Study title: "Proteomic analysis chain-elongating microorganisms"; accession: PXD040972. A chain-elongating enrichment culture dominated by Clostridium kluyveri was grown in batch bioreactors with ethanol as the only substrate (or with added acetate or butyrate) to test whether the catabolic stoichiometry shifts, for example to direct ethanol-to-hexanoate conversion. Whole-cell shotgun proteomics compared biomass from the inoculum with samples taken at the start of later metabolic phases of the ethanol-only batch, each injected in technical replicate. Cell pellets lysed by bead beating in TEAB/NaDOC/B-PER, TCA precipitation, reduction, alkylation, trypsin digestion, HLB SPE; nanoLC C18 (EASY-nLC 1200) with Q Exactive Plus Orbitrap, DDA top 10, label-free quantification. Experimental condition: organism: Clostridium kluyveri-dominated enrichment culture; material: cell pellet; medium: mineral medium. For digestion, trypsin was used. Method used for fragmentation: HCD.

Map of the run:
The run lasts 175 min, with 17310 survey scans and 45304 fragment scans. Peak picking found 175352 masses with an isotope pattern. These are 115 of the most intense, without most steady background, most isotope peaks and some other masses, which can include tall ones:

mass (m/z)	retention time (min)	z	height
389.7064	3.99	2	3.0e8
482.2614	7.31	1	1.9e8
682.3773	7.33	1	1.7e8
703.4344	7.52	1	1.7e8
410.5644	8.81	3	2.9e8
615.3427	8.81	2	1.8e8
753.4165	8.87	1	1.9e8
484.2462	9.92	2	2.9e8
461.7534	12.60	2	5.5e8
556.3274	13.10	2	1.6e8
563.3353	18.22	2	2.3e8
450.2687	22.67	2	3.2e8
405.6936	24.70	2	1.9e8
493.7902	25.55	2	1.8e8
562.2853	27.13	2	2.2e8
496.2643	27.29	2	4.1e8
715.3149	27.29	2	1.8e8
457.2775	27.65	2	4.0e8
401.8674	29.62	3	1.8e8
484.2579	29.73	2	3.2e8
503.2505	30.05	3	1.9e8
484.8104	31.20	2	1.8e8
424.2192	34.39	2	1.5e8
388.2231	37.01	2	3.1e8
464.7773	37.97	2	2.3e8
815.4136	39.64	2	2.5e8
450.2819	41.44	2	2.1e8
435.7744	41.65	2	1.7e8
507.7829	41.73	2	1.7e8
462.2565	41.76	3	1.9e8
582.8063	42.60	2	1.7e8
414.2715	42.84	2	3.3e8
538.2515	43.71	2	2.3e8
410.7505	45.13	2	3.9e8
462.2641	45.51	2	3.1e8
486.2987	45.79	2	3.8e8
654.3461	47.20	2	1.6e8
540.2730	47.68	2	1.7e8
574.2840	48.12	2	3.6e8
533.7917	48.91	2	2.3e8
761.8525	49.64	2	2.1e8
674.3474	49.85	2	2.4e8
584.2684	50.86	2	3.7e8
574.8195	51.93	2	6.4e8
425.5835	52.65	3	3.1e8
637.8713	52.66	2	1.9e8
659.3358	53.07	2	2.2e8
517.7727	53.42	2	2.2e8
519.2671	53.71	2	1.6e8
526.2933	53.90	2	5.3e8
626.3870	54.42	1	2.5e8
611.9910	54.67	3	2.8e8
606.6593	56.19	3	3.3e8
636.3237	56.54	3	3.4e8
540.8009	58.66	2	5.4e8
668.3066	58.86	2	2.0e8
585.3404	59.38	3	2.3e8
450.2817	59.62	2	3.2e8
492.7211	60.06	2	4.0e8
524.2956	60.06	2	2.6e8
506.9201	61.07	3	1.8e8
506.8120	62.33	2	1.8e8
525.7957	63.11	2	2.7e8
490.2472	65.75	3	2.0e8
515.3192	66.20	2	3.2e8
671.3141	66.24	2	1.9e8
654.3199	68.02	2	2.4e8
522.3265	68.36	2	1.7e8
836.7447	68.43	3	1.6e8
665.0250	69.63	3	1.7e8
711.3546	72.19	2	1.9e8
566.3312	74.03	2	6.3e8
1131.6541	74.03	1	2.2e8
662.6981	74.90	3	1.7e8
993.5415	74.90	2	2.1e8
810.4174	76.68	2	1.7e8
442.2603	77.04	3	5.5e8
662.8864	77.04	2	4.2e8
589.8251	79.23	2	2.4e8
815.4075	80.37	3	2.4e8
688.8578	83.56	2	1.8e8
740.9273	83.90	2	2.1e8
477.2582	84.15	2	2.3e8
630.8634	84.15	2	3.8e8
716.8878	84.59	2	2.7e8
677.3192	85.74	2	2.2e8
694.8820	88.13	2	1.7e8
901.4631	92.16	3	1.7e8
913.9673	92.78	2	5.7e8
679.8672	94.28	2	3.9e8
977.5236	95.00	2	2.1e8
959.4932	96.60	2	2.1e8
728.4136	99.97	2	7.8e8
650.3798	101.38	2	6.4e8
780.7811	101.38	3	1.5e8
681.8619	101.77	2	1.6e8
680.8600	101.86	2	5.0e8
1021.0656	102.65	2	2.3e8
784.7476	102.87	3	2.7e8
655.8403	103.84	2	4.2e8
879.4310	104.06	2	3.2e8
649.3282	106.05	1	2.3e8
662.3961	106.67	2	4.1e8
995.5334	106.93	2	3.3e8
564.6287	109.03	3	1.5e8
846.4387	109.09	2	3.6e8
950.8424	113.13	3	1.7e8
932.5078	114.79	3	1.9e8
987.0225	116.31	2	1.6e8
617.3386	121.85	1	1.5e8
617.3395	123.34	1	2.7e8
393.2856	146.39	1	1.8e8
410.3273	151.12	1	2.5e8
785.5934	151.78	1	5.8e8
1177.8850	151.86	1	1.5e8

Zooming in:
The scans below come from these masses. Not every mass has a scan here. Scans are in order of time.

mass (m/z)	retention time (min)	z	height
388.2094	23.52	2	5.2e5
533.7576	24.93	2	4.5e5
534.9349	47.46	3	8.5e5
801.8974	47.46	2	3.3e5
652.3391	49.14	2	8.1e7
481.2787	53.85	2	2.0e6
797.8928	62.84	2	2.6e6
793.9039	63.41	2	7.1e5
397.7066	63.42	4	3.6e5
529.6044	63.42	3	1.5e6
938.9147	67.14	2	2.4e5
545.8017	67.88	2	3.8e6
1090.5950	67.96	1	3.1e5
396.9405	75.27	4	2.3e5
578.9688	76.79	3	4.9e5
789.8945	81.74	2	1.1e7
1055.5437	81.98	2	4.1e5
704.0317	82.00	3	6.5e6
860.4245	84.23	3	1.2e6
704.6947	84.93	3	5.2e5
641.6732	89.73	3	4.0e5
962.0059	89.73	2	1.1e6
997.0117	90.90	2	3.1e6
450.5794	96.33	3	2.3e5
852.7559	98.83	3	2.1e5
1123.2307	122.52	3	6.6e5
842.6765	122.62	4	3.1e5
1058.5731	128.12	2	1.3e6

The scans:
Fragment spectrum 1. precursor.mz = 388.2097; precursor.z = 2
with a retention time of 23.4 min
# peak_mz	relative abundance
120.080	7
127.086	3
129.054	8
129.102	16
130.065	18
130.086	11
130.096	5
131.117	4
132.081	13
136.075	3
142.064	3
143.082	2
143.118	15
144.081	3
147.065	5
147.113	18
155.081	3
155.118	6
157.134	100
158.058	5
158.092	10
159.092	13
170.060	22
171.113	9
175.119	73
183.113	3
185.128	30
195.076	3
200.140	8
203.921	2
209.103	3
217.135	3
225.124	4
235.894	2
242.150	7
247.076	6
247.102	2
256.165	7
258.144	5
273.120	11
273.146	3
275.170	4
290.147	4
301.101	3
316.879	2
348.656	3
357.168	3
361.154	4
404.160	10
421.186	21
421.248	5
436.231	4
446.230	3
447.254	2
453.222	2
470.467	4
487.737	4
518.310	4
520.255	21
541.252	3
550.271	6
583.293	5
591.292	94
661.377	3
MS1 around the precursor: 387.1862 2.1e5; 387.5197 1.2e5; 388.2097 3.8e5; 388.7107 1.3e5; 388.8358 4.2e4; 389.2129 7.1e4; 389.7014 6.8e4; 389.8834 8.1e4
Top candidate: AIAVMDR
How sure: 98%
Matched peaks: [(157.134, "a2"), (591.292, "y5"), (175.119, "y1"), (185.128, "b2"), (520.255, "y4"), (421.186, "y3"), (143.118, "internal AV-28"), (273.120, "y2-17"), (404.160, "y3-17"), (158.092, "y1-17"), (171.113, "internal AV"), (256.165, "b3"), (247.076, "internal MD"), (583.293, "b6-18"), (290.147, "y2")]

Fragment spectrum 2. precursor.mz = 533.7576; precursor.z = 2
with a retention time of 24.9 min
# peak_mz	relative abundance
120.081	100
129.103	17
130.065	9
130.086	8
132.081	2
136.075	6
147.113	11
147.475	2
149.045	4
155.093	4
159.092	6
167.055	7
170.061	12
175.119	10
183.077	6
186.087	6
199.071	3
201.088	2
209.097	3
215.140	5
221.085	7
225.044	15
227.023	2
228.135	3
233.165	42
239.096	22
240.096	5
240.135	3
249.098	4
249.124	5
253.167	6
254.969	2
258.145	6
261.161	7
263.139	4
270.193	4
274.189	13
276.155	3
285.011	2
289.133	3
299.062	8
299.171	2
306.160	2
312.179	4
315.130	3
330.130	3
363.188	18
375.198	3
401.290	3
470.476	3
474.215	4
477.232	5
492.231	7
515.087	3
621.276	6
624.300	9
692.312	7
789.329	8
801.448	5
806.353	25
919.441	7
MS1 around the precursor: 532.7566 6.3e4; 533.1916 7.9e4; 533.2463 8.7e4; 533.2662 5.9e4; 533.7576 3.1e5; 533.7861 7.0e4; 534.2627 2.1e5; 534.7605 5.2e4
Top candidate: FLNAEESEK
How sure: 99%
Matched peaks: [(120.081, "immonium F"), (233.165, "a2"), (806.353, "y7"), (363.188, "y3"), (129.103, "y1-18"), (147.113, "y1"), (130.086, "y1-17"), (789.329, "y7-17"), (261.161, "b2"), (492.231, "y4"), (692.312, "y6"), (919.441, "y8"), (621.276, "y5"), (186.087, "internal NA"), (183.077, "internal AE-18"), (258.145, "y2-18"), (474.215, "y4-18"), (276.155, "y2"), (315.130, "internal NAE"), (228.135, "internal LN"), (330.130, "internal AEE"), (201.088, "internal AE"), (299.171, "internal LNA")]

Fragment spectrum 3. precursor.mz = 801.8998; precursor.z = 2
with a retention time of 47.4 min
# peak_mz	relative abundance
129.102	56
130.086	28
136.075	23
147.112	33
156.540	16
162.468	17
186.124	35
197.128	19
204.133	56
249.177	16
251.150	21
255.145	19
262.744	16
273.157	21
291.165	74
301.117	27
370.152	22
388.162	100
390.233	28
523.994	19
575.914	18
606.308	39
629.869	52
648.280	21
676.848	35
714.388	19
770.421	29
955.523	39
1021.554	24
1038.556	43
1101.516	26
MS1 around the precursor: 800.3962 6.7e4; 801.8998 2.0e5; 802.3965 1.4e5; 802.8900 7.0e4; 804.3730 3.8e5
Top candidate: YSHIM[Oxidation]HLVSEVSGK
How sure: 99%
Matched peaks: [(388.162, "b3"), (291.165, "y3"), (204.133, "y2"), (129.102, "y1-18"), (1038.556, "y10-64"), (606.308, "y6"), (955.523, "y9"), (186.124, "y2-18"), (676.848, "y12^2+"), (147.112, "y1"), (130.086, "y1-17"), (390.233, "y4"), (136.075, "immonium Y"), (370.152, "b3-18"), (251.150, "internal HI"), (648.280, "b5"), (273.157, "y3-18")]

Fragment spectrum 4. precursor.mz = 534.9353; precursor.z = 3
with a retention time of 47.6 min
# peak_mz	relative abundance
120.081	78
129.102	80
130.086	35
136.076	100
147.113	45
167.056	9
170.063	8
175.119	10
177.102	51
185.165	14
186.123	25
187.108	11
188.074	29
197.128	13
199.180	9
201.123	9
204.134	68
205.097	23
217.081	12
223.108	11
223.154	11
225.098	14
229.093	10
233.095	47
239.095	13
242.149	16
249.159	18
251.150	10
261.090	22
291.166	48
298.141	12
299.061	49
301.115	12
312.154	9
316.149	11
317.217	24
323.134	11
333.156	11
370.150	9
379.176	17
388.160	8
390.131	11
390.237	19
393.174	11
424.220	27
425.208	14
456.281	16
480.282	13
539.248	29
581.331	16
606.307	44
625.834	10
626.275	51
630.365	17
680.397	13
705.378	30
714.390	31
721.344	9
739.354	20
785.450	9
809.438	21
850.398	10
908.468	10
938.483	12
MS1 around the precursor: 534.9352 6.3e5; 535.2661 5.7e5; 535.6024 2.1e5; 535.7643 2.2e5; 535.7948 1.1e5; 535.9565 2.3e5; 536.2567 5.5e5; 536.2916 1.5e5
The same neutral mass as scan 3, in a different charge state and at about the same time. Shared peaks include scan 3's b3, y1, y2, y3, y4 and y6.
Top candidate: YSHIM[Oxidation]HLVSEVSGK
How sure: 99%
Matched peaks: [(136.076, "immonium Y"), (129.102, "y1-18"), (204.134, "y2"), (291.166, "y3"), (233.095, "b2-18"), (147.113, "y1"), (606.307, "y6"), (130.086, "y1-17"), (705.378, "y7"), (186.123, "y2-18"), (390.237, "y4"), (298.141, "internal VSE-18"), (938.483, "y9-17"), (187.108, "y2-17"), (316.149, "internal VSE"), (223.108, "a2"), (393.174, "b6^2+"), (370.150, "b3-18"), (721.344, "b6-64"), (388.160, "b3")]

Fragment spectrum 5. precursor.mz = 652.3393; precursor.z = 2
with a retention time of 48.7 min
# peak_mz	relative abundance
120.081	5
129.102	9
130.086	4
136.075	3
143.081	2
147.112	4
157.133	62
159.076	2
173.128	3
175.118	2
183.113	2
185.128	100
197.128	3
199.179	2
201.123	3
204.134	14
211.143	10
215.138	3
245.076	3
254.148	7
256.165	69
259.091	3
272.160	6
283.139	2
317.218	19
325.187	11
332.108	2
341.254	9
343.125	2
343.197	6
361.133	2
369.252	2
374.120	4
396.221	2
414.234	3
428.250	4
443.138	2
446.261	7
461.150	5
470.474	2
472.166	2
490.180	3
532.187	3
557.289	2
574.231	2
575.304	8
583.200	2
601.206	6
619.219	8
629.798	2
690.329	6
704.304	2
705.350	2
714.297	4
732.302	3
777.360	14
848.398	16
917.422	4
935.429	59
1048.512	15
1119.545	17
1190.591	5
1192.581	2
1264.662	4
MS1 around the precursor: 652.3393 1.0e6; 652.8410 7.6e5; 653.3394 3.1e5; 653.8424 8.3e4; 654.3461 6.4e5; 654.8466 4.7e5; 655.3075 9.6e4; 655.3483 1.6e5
Top candidate: IAAISASDEEIGK
How sure: 99%
Matched peaks: [(185.128, "b2"), (256.165, "b3"), (157.133, "a2"), (935.429, "y9"), (317.218, "y3"), (1119.545, "y11"), (848.398, "y8"), (1048.512, "y10"), (204.134, "y2"), (777.360, "y7"), (341.254, "a4"), (129.102, "y1-18"), (575.304, "y5"), (446.261, "y4"), (254.148, "internal AIS-18"), (272.160, "internal AIS"), (690.329, "y6"), (343.197, "internal AAIS"), (1190.591, "y12"), (461.150, "internal SDEE"), (147.112, "y1"), (917.422, "y9-18"), (374.120, "internal DEE"), (130.086, "y1-17"), (428.250, "y4-18"), (201.123, "internal IS"), (245.076, "internal DE"), (173.128, "internal IS-28"), (259.091, "internal EE"), (332.108, "internal SDE"), (557.289, "y5-18"), (143.081, "internal AA"), (369.252, "b4"), (183.113, "internal IS-18"), (361.133, "internal SASD"), (159.076, "internal SA")]

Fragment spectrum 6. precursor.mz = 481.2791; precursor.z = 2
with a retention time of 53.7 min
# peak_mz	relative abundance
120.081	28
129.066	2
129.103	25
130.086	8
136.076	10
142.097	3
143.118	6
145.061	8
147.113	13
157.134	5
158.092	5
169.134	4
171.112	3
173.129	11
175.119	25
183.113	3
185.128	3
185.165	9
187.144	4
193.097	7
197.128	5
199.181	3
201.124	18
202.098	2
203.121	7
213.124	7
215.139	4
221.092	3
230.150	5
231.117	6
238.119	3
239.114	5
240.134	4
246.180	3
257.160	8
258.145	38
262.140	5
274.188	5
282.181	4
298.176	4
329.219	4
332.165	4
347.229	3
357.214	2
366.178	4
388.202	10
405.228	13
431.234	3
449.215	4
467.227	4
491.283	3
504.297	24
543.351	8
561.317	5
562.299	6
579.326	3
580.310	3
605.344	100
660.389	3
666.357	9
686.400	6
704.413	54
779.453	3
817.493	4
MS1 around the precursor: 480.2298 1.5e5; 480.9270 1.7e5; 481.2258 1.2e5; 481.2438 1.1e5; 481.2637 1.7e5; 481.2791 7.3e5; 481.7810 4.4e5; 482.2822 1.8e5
Top candidate: SGLVTVMVR
How sure: 99%
Matched peaks: [(605.344, "y5"), (704.413, "y6"), (258.145, "b3"), (175.119, "y1"), (504.297, "y4"), (201.124, "internal VT"), (405.228, "y3"), (173.129, "internal VT-28"), (388.202, "y3-17"), (257.160, "y2-17"), (145.061, "b2"), (203.121, "internal VM-28"), (686.400, "y6-18"), (143.118, "internal GL-28"), (231.117, "internal VM"), (274.188, "y2"), (158.092, "y1-17"), (230.150, "a3"), (332.165, "internal TVM"), (817.493, "y7"), (240.134, "b3-18"), (329.219, "a4"), (183.113, "internal VT-18"), (171.112, "internal GL"), (431.234, "internal VTVM"), (357.214, "b4")]

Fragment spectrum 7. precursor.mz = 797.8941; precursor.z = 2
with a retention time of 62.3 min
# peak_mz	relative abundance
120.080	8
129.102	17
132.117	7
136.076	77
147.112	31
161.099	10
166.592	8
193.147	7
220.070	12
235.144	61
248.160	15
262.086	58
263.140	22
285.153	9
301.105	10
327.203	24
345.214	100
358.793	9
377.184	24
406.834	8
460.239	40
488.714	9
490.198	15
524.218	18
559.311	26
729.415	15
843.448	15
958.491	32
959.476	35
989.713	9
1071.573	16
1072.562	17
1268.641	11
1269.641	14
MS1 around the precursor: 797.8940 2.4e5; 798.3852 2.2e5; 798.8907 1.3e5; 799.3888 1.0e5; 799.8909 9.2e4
Top candidate: YVNM[Oxidation]IDNGIVDPTK
How sure: 99%
Matched peaks: [(345.214, "y3"), (136.076, "immonium Y"), (235.144, "a2"), (262.086, "internal NM[Oxidation]"), (460.239, "y4"), (958.491, "y9"), (147.112, "y1"), (559.311, "y5"), (377.184, "b3"), (327.203, "y3-18"), (263.140, "b2"), (524.218, "b4"), (129.102, "y1-18"), (1071.573, "y10"), (248.160, "y2"), (843.448, "y8"), (729.415, "y7"), (490.198, "internal NM[Oxidation]ID")]

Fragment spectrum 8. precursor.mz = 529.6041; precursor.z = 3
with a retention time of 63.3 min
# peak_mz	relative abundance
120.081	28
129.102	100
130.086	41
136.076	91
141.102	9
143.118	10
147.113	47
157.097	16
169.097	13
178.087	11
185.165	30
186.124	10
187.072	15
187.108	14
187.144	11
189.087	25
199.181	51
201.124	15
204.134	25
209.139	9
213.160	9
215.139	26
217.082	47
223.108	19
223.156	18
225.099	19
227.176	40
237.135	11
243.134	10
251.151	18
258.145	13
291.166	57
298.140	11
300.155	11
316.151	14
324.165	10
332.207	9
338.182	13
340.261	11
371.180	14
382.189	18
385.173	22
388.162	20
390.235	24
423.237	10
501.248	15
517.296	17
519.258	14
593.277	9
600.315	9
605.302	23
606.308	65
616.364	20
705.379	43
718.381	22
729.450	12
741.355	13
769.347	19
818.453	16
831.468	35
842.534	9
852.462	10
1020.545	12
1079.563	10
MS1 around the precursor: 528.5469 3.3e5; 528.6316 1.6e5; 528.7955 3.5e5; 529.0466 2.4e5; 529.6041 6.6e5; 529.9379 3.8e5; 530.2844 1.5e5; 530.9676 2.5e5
Against scan 4, this peptide measures about 15.99 Da lighter. The peaks in common include that scan's b3, y1, y2, y3, y4, y6 and y7. Moved by the same mass, divided by the ion's charge: that scan's b6^2+ to 385.173.
Top candidate: YSHIMHLVSEVSGK
How sure: 99%
Matched peaks: [(129.102, "y1-18"), (136.076, "immonium Y"), (606.308, "y6"), (291.166, "y3"), (147.113, "y1"), (705.379, "y7"), (130.086, "y1-17"), (204.134, "y2"), (390.235, "y4"), (385.173, "b6^2+"), (388.162, "b3"), (223.108, "a2"), (769.347, "b6"), (382.189, "internal HIM"), (818.453, "y8"), (501.248, "b4"), (316.151, "internal VSE"), (187.108, "y2-17"), (741.355, "a6"), (338.182, "internal SHI"), (298.140, "internal VSE-18"), (186.124, "y2-18")]

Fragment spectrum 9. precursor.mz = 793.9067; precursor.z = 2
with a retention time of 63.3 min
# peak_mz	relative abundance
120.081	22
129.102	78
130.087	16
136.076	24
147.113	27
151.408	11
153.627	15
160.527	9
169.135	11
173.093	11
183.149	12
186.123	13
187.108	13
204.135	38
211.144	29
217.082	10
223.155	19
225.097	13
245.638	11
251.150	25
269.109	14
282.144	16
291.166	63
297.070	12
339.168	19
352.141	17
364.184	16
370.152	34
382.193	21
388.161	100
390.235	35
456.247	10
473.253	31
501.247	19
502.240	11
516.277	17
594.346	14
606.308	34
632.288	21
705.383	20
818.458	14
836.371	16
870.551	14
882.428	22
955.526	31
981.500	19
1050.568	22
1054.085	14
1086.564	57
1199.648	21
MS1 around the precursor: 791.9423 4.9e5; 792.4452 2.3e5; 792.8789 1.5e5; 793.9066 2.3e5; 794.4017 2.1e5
The same neutral mass as scan 8, in a different charge state and at about the same time. The peaks in common include that scan's b4, y1, y2, y3, y4, y6, y7 and y8.
Top candidate: YSHIMHLVSEVSGK
How sure: 99%
Matched peaks: [(388.161, "b3"), (129.102, "y1-18"), (291.166, "y3"), (1086.564, "y10"), (204.135, "y2"), (390.235, "y4"), (370.152, "b3-18"), (606.308, "y6"), (955.526, "y9"), (473.253, "a4"), (147.113, "y1"), (251.150, "internal HI"), (136.076, "immonium Y"), (882.428, "b7"), (1199.648, "y11"), (632.288, "b5"), (382.193, "internal HIM"), (705.383, "y7"), (501.247, "b4"), (223.155, "internal HI-28"), (981.500, "b8"), (130.087, "y1-17"), (818.458, "y8"), (269.109, "internal MH"), (187.108, "y2-17"), (186.123, "y2-18"), (225.097, "internal SH"), (217.082, "internal SE")]

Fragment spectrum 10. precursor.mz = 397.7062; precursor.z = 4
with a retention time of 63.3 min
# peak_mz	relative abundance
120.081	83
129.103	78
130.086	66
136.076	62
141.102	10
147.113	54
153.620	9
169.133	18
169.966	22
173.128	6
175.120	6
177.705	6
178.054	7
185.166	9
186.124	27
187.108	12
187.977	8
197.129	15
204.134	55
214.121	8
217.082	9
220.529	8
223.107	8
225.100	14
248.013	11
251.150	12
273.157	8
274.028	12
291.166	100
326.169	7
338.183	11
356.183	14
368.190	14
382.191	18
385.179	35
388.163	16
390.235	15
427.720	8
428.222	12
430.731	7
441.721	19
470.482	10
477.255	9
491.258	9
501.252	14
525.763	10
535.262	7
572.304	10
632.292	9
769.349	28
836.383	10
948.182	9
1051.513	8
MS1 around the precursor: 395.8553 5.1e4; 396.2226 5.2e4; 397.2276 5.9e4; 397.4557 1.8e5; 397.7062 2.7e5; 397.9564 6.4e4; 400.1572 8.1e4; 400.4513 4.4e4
Top candidate: YSHIMHLVSEVSGK selected as M+1
How sure: 99%
Matched peaks: [(291.166, "y3"), (129.103, "y1-18"), (130.086, "y1-17"), (136.076, "immonium Y"), (204.134, "y2"), (147.113, "y1"), (385.179, "b6^2+"), (769.349, "b6"), (186.124, "y2-18"), (441.721, "b7^2+"), (382.191, "internal HIM"), (388.163, "b3"), (390.235, "y4"), (501.252, "b4"), (225.100, "internal SH"), (251.150, "internal HI"), (187.108, "y2-17"), (338.183, "internal SHI"), (525.763, "b9-18^2+"), (217.082, "internal SE"), (491.258, "b8^2+"), (632.292, "b5"), (273.157, "y3-18"), (223.107, "a2"), (535.262, "y10-17^2+")]

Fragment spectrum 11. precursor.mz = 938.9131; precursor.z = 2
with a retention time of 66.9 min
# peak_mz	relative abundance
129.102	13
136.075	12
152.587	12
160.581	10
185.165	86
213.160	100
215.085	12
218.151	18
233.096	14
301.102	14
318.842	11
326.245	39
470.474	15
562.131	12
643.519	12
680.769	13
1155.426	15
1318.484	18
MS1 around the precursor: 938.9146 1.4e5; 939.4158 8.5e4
Top candidate: VILMTYC[Carbamidomethyl]QM[Oxidation]DEEEAK selected as M+1
How sure: 90%
Matched peaks: [(213.160, "b2"), (185.165, "a2"), (326.245, "b3"), (218.151, "y2"), (1318.484, "y10"), (1155.426, "y9"), (233.096, "internal MT"), (129.102, "y1-18"), (215.085, "internal MT-18"), (136.075, "immonium Y")]

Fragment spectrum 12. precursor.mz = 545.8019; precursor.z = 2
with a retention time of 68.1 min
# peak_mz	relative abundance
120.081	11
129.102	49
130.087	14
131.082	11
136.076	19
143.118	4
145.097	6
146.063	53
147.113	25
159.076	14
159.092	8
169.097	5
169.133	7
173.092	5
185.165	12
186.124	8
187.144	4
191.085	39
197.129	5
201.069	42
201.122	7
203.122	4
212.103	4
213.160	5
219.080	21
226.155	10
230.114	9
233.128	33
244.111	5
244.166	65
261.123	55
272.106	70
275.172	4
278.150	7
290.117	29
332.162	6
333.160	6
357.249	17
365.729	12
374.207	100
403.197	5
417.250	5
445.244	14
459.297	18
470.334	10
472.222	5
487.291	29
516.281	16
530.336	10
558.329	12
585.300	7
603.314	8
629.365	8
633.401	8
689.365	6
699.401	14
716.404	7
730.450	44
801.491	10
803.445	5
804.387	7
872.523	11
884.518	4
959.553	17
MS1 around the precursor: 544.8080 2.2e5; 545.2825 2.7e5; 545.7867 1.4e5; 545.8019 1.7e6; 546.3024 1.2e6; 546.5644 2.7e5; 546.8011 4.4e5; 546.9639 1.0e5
Top candidate: MSAAPYLLPK
How sure: 99%
Matched peaks: [(374.207, "internal PYL"), (272.106, "b3-18"), (244.166, "y2"), (261.123, "internal PY"), (129.102, "y1-18"), (730.450, "y6"), (201.069, "b2-18"), (191.085, "a2"), (233.128, "internal PY-28"), (290.117, "b3"), (487.291, "internal PYLL"), (147.113, "y1"), (219.080, "b2"), (136.076, "immonium Y"), (357.249, "y3"), (959.553, "y9"), (130.087, "y1-17"), (445.244, "internal APYL"), (159.076, "internal SA"), (365.729, "y6^2+"), (872.523, "y8"), (131.082, "internal SA-28"), (470.334, "y4"), (226.155, "y2-18"), (801.491, "y7"), (230.114, "internal SAA"), (633.401, "y5"), (332.162, "internal APY"), (169.097, "internal AP"), (403.197, "internal AAPY"), (212.103, "internal SAA-18")]

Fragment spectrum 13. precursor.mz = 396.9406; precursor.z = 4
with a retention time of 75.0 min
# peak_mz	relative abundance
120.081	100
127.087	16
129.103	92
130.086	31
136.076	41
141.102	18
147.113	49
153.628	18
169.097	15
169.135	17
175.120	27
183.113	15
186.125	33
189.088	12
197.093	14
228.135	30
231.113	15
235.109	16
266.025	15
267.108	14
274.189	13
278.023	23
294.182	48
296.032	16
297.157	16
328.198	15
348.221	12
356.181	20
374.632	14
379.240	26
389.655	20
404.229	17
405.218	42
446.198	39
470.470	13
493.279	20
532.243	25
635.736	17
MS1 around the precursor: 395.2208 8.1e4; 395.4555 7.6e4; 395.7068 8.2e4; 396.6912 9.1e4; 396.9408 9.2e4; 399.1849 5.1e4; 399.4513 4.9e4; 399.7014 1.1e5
Top candidate: no confident match

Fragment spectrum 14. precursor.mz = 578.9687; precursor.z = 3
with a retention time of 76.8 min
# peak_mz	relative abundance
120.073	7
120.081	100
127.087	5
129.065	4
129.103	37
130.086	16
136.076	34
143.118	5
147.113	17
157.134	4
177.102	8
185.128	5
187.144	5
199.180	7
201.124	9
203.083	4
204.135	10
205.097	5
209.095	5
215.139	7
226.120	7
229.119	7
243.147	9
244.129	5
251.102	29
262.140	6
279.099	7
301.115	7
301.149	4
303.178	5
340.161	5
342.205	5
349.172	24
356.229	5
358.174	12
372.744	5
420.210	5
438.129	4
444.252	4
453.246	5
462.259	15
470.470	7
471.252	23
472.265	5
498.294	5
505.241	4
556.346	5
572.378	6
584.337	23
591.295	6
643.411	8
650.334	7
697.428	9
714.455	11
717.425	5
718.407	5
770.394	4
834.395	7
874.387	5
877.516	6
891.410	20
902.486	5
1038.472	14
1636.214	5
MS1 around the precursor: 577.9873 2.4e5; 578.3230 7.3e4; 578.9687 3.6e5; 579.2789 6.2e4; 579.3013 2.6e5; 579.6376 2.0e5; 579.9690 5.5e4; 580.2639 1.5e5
Top candidate: NKDIIIFGNEELSDK
How sure: 99%
Matched peaks: [(120.081, "immonium F"), (129.103, "y1-18"), (349.172, "y3"), (471.252, "b4"), (584.337, "b5"), (891.410, "y8"), (147.113, "y1"), (130.086, "y1-17"), (462.259, "y4"), (1038.472, "y9"), (358.174, "b3"), (201.124, "internal LS"), (243.147, "b2"), (697.428, "b6"), (177.102, "internal FG-28"), (834.395, "y7"), (229.119, "internal DI"), (226.120, "b2-17"), (301.115, "internal GNE"), (262.140, "y2"), (591.295, "y5"), (453.246, "b4-18"), (340.161, "b3-18"), (874.387, "y8-17"), (244.129, "y2-18"), (205.097, "internal FG"), (342.205, "internal DII"), (556.346, "a5"), (444.252, "y4-18")]

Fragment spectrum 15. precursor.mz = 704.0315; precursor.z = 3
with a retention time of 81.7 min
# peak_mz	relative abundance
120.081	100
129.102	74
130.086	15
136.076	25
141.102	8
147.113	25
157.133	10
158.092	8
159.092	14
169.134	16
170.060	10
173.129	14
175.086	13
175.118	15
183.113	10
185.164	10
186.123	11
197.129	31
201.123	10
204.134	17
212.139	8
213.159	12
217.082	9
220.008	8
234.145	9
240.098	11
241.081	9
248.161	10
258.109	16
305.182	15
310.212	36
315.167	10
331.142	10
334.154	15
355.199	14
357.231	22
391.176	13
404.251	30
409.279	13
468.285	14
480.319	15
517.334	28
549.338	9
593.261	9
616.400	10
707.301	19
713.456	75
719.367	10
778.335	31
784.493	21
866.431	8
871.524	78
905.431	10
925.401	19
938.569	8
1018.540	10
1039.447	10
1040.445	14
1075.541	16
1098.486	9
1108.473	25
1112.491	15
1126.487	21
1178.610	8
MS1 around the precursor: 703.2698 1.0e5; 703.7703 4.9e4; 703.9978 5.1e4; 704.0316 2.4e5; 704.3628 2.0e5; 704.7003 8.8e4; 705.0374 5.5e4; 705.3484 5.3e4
Top candidate: KYDGENAFGGSISAPVIVASK
How sure: 99%
Matched peaks: [(120.081, "immonium F"), (871.524, "y9"), (713.456, "y7"), (129.102, "y1-18"), (310.212, "internal PVI"), (778.335, "b7"), (197.129, "internal PV"), (404.251, "y4"), (517.334, "y5"), (136.076, "immonium Y"), (1108.473, "b11-18"), (147.113, "y1"), (357.231, "y7^2+"), (784.493, "y8"), (1126.487, "b11"), (925.401, "b8"), (707.301, "b6"), (169.134, "internal PV-28"), (130.086, "y1-17"), (480.319, "internal PVIVA"), (305.182, "y3"), (173.129, "internal SI-28"), (355.199, "internal SAPV"), (409.279, "internal PVIV"), (213.159, "internal VI"), (185.164, "internal VI-28"), (1039.447, "b10"), (315.167, "internal GGSI"), (201.123, "internal SI"), (183.113, "internal SI-18"), (616.400, "y6"), (593.261, "b5"), (1098.486, "a11"), (234.145, "y2")]

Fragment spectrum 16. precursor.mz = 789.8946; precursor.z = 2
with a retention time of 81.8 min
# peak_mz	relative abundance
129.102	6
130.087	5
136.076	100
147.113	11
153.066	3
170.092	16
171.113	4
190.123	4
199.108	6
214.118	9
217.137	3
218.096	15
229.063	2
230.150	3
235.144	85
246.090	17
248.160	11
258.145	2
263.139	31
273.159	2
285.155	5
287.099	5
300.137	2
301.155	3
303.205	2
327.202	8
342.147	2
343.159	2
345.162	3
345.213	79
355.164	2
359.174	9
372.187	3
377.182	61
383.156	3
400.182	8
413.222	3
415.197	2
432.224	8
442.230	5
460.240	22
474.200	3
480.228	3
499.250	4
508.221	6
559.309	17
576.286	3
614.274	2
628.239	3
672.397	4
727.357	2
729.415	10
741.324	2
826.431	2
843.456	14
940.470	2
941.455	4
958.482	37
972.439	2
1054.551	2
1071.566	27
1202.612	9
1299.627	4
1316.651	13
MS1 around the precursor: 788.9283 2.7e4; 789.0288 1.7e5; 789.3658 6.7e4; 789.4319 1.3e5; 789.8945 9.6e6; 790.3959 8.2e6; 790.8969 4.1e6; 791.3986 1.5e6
Compared with scan 7, the neutral mass is about 16.00 Da lighter. Recurring here: that scan's y2, y3, y4, y5, y7, y8, y9 and y10. Shifted by that mass: scan 7's b4 to 508.221.
Top candidate: YVNMIDNGIVDPTK
How sure: 99%
Matched peaks: [(136.076, "immonium Y"), (235.144, "a2"), (345.213, "y3"), (377.182, "b3"), (958.482, "y9"), (263.139, "b2"), (1071.566, "y10"), (460.240, "y4"), (559.309, "y5"), (246.090, "internal NM"), (218.096, "internal NM-28"), (843.456, "y8"), (1316.651, "y12"), (147.113, "y1"), (248.160, "y2"), (729.415, "y7"), (359.174, "b3-18"), (1202.612, "y11"), (214.118, "internal VN"), (400.182, "internal IDNG"), (327.202, "y3-18"), (508.221, "b4"), (199.108, "internal PT"), (129.102, "y1-18"), (287.099, "internal DNG"), (285.155, "internal NGI"), (130.087, "y1-17"), (442.230, "y4-18"), (171.113, "internal GI"), (941.455, "y9-17"), (672.397, "y6"), (1299.627, "y12-17"), (230.150, "y2-18"), (480.228, "a4"), (474.200, "internal NMID"), (826.431, "y8-17"), (940.470, "y9-18"), (343.159, "internal IDN")]

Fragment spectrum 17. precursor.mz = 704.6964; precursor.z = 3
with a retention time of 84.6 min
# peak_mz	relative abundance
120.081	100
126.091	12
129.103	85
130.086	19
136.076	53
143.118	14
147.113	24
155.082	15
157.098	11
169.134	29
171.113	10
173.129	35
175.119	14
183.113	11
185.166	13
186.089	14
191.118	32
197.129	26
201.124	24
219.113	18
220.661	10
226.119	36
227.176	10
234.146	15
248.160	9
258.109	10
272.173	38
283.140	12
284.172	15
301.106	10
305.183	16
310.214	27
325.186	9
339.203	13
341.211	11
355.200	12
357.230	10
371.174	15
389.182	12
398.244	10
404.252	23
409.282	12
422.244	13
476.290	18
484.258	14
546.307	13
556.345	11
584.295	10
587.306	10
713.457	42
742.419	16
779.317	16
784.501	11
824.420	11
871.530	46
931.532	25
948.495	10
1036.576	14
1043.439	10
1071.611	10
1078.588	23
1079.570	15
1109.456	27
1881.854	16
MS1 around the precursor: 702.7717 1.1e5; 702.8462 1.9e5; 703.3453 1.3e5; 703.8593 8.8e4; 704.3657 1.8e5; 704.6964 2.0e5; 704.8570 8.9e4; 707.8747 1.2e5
Top candidate: KYDGEN[Deamidated]AFGGSISAPVIVASK selected as M+1
How sure: 90%
Matched peaks: [(120.081, "immonium F"), (129.103, "y1-18"), (136.076, "immonium Y"), (871.530, "y9"), (713.457, "y7"), (1109.456, "b11-18"), (310.214, "internal PVI"), (147.113, "y1"), (404.252, "y4"), (130.086, "y1-17"), (305.183, "y3"), (779.317, "b7"), (234.146, "y2"), (409.282, "internal PVIV"), (355.200, "internal SAPV"), (389.182, "b3-18"), (784.501, "y8"), (824.420, "y17^2+"), (357.230, "y7^2+")]

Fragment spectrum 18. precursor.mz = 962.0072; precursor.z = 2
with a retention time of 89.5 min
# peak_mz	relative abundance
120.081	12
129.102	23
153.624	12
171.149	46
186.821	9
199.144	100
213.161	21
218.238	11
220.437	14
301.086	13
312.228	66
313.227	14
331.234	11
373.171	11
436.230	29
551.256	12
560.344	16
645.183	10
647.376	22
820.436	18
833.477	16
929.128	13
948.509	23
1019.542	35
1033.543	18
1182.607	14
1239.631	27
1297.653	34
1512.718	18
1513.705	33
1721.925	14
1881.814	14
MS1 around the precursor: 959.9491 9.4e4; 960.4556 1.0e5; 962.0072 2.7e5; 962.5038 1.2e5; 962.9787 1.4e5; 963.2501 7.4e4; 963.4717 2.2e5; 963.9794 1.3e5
Top candidate: VVLVSGEGYADSVSASALAK
How sure: 99%
Matched peaks: [(199.144, "b2"), (312.228, "b3"), (171.149, "a2"), (1019.542, "y11"), (1239.631, "y13"), (129.102, "y1-18"), (948.509, "y10"), (647.376, "y7"), (213.161, "internal VL"), (1512.718, "y16"), (833.477, "y9"), (560.344, "y6"), (313.227, "y3-18"), (1182.607, "y12"), (331.234, "y3"), (373.171, "internal VSGE")]

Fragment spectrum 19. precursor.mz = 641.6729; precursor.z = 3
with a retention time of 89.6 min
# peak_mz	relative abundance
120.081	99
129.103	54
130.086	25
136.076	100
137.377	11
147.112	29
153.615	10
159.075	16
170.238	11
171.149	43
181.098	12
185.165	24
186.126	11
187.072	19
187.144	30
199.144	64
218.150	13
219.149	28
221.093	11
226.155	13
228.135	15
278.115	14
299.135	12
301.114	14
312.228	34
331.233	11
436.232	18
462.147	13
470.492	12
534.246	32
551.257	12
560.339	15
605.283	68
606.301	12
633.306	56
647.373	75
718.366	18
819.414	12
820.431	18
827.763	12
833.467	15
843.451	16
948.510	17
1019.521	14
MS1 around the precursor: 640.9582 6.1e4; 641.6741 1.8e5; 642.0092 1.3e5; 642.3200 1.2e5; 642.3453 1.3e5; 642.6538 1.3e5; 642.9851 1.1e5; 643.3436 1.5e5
The same neutral mass as scan 18, at another charge and at about the same time. The peaks in common include that scan's b2, b3, y3, y6, y7 and y9.
Top candidate: VVLVSGEGYADSVSASALAK
How sure: 99%
Matched peaks: [(136.076, "immonium Y"), (647.373, "y7"), (199.144, "b2"), (129.103, "y1-18"), (171.149, "a2"), (312.228, "b3"), (147.112, "y1"), (130.086, "y1-17"), (833.467, "y9"), (560.339, "y6"), (218.150, "y2"), (331.233, "y3")]

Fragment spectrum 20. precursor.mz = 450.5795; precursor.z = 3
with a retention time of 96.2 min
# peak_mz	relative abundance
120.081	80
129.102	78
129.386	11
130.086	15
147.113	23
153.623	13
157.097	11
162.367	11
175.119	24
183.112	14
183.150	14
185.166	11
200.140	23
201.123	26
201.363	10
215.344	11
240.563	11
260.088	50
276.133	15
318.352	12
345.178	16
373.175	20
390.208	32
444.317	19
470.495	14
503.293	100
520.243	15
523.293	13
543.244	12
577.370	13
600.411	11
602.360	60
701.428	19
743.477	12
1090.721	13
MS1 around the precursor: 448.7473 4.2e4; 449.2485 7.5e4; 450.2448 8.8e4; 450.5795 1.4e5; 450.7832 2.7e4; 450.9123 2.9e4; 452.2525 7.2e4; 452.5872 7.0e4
Top candidate: SGDIFQVVISQR selected as M+1
How sure: 99%
Matched peaks: [(503.293, "y4"), (120.081, "immonium F"), (602.360, "y5"), (260.088, "b3"), (390.208, "y3"), (201.123, "internal IS"), (175.119, "y1"), (373.175, "b4"), (701.428, "y6"), (345.178, "a4"), (520.243, "b5"), (276.133, "internal FQ"), (183.112, "internal IS-18")]

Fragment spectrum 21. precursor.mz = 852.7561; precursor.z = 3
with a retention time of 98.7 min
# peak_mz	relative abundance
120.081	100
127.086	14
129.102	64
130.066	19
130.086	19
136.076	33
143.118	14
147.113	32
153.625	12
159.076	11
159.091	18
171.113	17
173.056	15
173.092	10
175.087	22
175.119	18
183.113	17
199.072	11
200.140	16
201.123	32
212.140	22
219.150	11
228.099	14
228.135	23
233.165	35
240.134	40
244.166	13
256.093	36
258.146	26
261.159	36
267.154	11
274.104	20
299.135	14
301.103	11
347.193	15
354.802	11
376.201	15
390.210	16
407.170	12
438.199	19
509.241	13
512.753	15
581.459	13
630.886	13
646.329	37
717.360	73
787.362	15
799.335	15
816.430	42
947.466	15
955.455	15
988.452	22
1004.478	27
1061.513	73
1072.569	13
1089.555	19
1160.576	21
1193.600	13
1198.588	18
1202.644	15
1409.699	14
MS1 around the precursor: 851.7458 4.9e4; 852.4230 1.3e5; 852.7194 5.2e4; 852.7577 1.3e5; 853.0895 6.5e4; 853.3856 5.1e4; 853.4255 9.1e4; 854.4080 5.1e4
Top candidate: LFFPVHPGDEGAQVGGMVAANAGGTR selected as M+1
How sure: 90%
Matched peaks: [(120.081, "immonium F"), (717.360, "y8"), (1061.513, "y12"), (816.430, "y9"), (646.329, "y7"), (261.159, "b2"), (233.165, "a2"), (1004.478, "y11"), (1160.576, "y13"), (175.119, "y1"), (390.210, "y4"), (947.466, "y10"), (955.455, "b19^2+")]

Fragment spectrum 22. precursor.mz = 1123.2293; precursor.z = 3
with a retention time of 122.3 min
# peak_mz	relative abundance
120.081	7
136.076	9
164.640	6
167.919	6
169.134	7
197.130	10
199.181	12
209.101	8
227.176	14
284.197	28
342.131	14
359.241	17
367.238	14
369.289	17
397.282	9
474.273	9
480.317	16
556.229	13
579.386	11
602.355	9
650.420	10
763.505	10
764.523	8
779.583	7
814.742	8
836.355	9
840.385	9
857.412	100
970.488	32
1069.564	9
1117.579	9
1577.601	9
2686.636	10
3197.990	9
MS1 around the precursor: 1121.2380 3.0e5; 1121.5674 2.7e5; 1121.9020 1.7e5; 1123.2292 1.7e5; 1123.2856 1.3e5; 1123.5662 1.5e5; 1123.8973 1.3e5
Top candidate: ILGIPVVAIVDTNC[Carbamidomethyl]DPDEVDYVIPGNDDAIR
How sure: 90%
Matched peaks: [(857.412, "y8"), (970.488, "y9"), (284.197, "b3"), (369.289, "a4"), (359.241, "y3"), (480.317, "internal PVVAI"), (342.131, "internal PDE"), (227.176, "b2"), (556.229, "internal PDEVD"), (199.181, "a2"), (579.386, "internal PVVAIV"), (197.130, "internal PV"), (763.505, "b8"), (474.273, "y4"), (1069.564, "y10"), (136.076, "immonium Y"), (840.385, "y8-17"), (397.282, "b4"), (169.134, "internal PV-28")]

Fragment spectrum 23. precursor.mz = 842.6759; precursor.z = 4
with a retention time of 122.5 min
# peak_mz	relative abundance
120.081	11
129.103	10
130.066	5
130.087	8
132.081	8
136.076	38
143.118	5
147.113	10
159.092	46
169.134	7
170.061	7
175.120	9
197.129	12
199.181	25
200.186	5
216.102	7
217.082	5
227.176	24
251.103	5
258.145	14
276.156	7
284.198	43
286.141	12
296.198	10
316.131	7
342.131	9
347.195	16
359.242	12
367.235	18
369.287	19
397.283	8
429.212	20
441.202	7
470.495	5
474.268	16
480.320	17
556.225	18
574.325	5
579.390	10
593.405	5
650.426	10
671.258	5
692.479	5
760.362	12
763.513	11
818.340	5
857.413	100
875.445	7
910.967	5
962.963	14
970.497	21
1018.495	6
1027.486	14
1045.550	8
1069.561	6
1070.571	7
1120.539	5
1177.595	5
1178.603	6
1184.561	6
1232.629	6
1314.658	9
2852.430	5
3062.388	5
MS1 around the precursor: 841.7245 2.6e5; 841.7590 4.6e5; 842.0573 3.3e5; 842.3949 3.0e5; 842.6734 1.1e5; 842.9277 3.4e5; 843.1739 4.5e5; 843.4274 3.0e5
The same neutral mass as scan 22, in a different charge state and at about the same time. The peaks in common include scan 22's b3, b4, b8, y3, y4, y8, y9 and y10.
Top candidate: ILGIPVVAIVDTNC[Carbamidomethyl]DPDEVDYVIPGNDDAIR
How sure: 90%
Matched peaks: [(857.413, "y8"), (284.198, "b3"), (136.076, "immonium Y"), (199.181, "a2"), (227.176, "b2"), (970.497, "y9"), (429.212, "y8^2+"), (369.287, "a4"), (367.235, "internal GIPV"), (556.225, "internal PDEVD"), (480.320, "internal PVVAI"), (474.268, "y4"), (359.242, "y3"), (760.362, "y7"), (197.129, "internal PV"), (763.513, "b8"), (296.198, "internal PVV"), (579.390, "internal PVVAIV"), (342.131, "internal PDE"), (175.120, "y1"), (397.283, "b4"), (1070.571, "y10 isotope"), (169.134, "internal PV-28"), (441.202, "internal PDEV"), (1069.561, "y10"), (1232.629, "y11"), (200.186, "a2 isotope"), (593.405, "b6"), (692.479, "b7"), (217.082, "internal DT")]

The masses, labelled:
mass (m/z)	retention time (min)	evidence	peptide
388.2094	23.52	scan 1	AIAVMDR
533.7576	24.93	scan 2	FLNAEESEK
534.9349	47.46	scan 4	YSHIM[Oxidation]HLVSEVSGK
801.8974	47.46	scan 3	YSHIM[Oxidation]HLVSEVSGK
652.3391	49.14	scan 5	IAAISASDEEIGK
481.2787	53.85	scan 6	SGLVTVMVR
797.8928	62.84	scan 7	YVNM[Oxidation]IDNGIVDPTK
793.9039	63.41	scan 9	YSHIMHLVSEVSGK
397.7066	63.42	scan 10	YSHIMHLVSEVSGK selected as M+1
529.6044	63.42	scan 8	YSHIMHLVSEVSGK
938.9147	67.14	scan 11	VILMTYC[Carbamidomethyl]QM[Oxidation]DEEEAK selected as M+1
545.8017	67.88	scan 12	MSAAPYLLPK
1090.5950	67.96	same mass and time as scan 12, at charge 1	MSAAPYLLPK
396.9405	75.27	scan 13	unassigned
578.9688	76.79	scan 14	NKDIIIFGNEELSDK
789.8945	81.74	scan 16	YVNMIDNGIVDPTK
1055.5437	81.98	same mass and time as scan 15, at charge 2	KYDGENAFGGSISAPVIVASK
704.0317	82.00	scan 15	KYDGENAFGGSISAPVIVASK
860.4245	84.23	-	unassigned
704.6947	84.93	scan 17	KYDGEN[Deamidated]AFGGSISAPVIVASK selected as M+1
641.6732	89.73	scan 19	VVLVSGEGYADSVSASALAK
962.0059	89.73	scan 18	VVLVSGEGYADSVSASALAK
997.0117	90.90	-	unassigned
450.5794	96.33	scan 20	SGDIFQVVISQR selected as M+1
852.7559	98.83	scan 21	LFFPVHPGDEGAQVGGMVAANAGGTR selected as M+1
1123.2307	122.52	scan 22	ILGIPVVAIVDTNC[Carbamidomethyl]DPDEVDYVIPGNDDAIR
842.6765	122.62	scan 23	ILGIPVVAIVDTNC[Carbamidomethyl]DPDEVDYVIPGNDDAIR
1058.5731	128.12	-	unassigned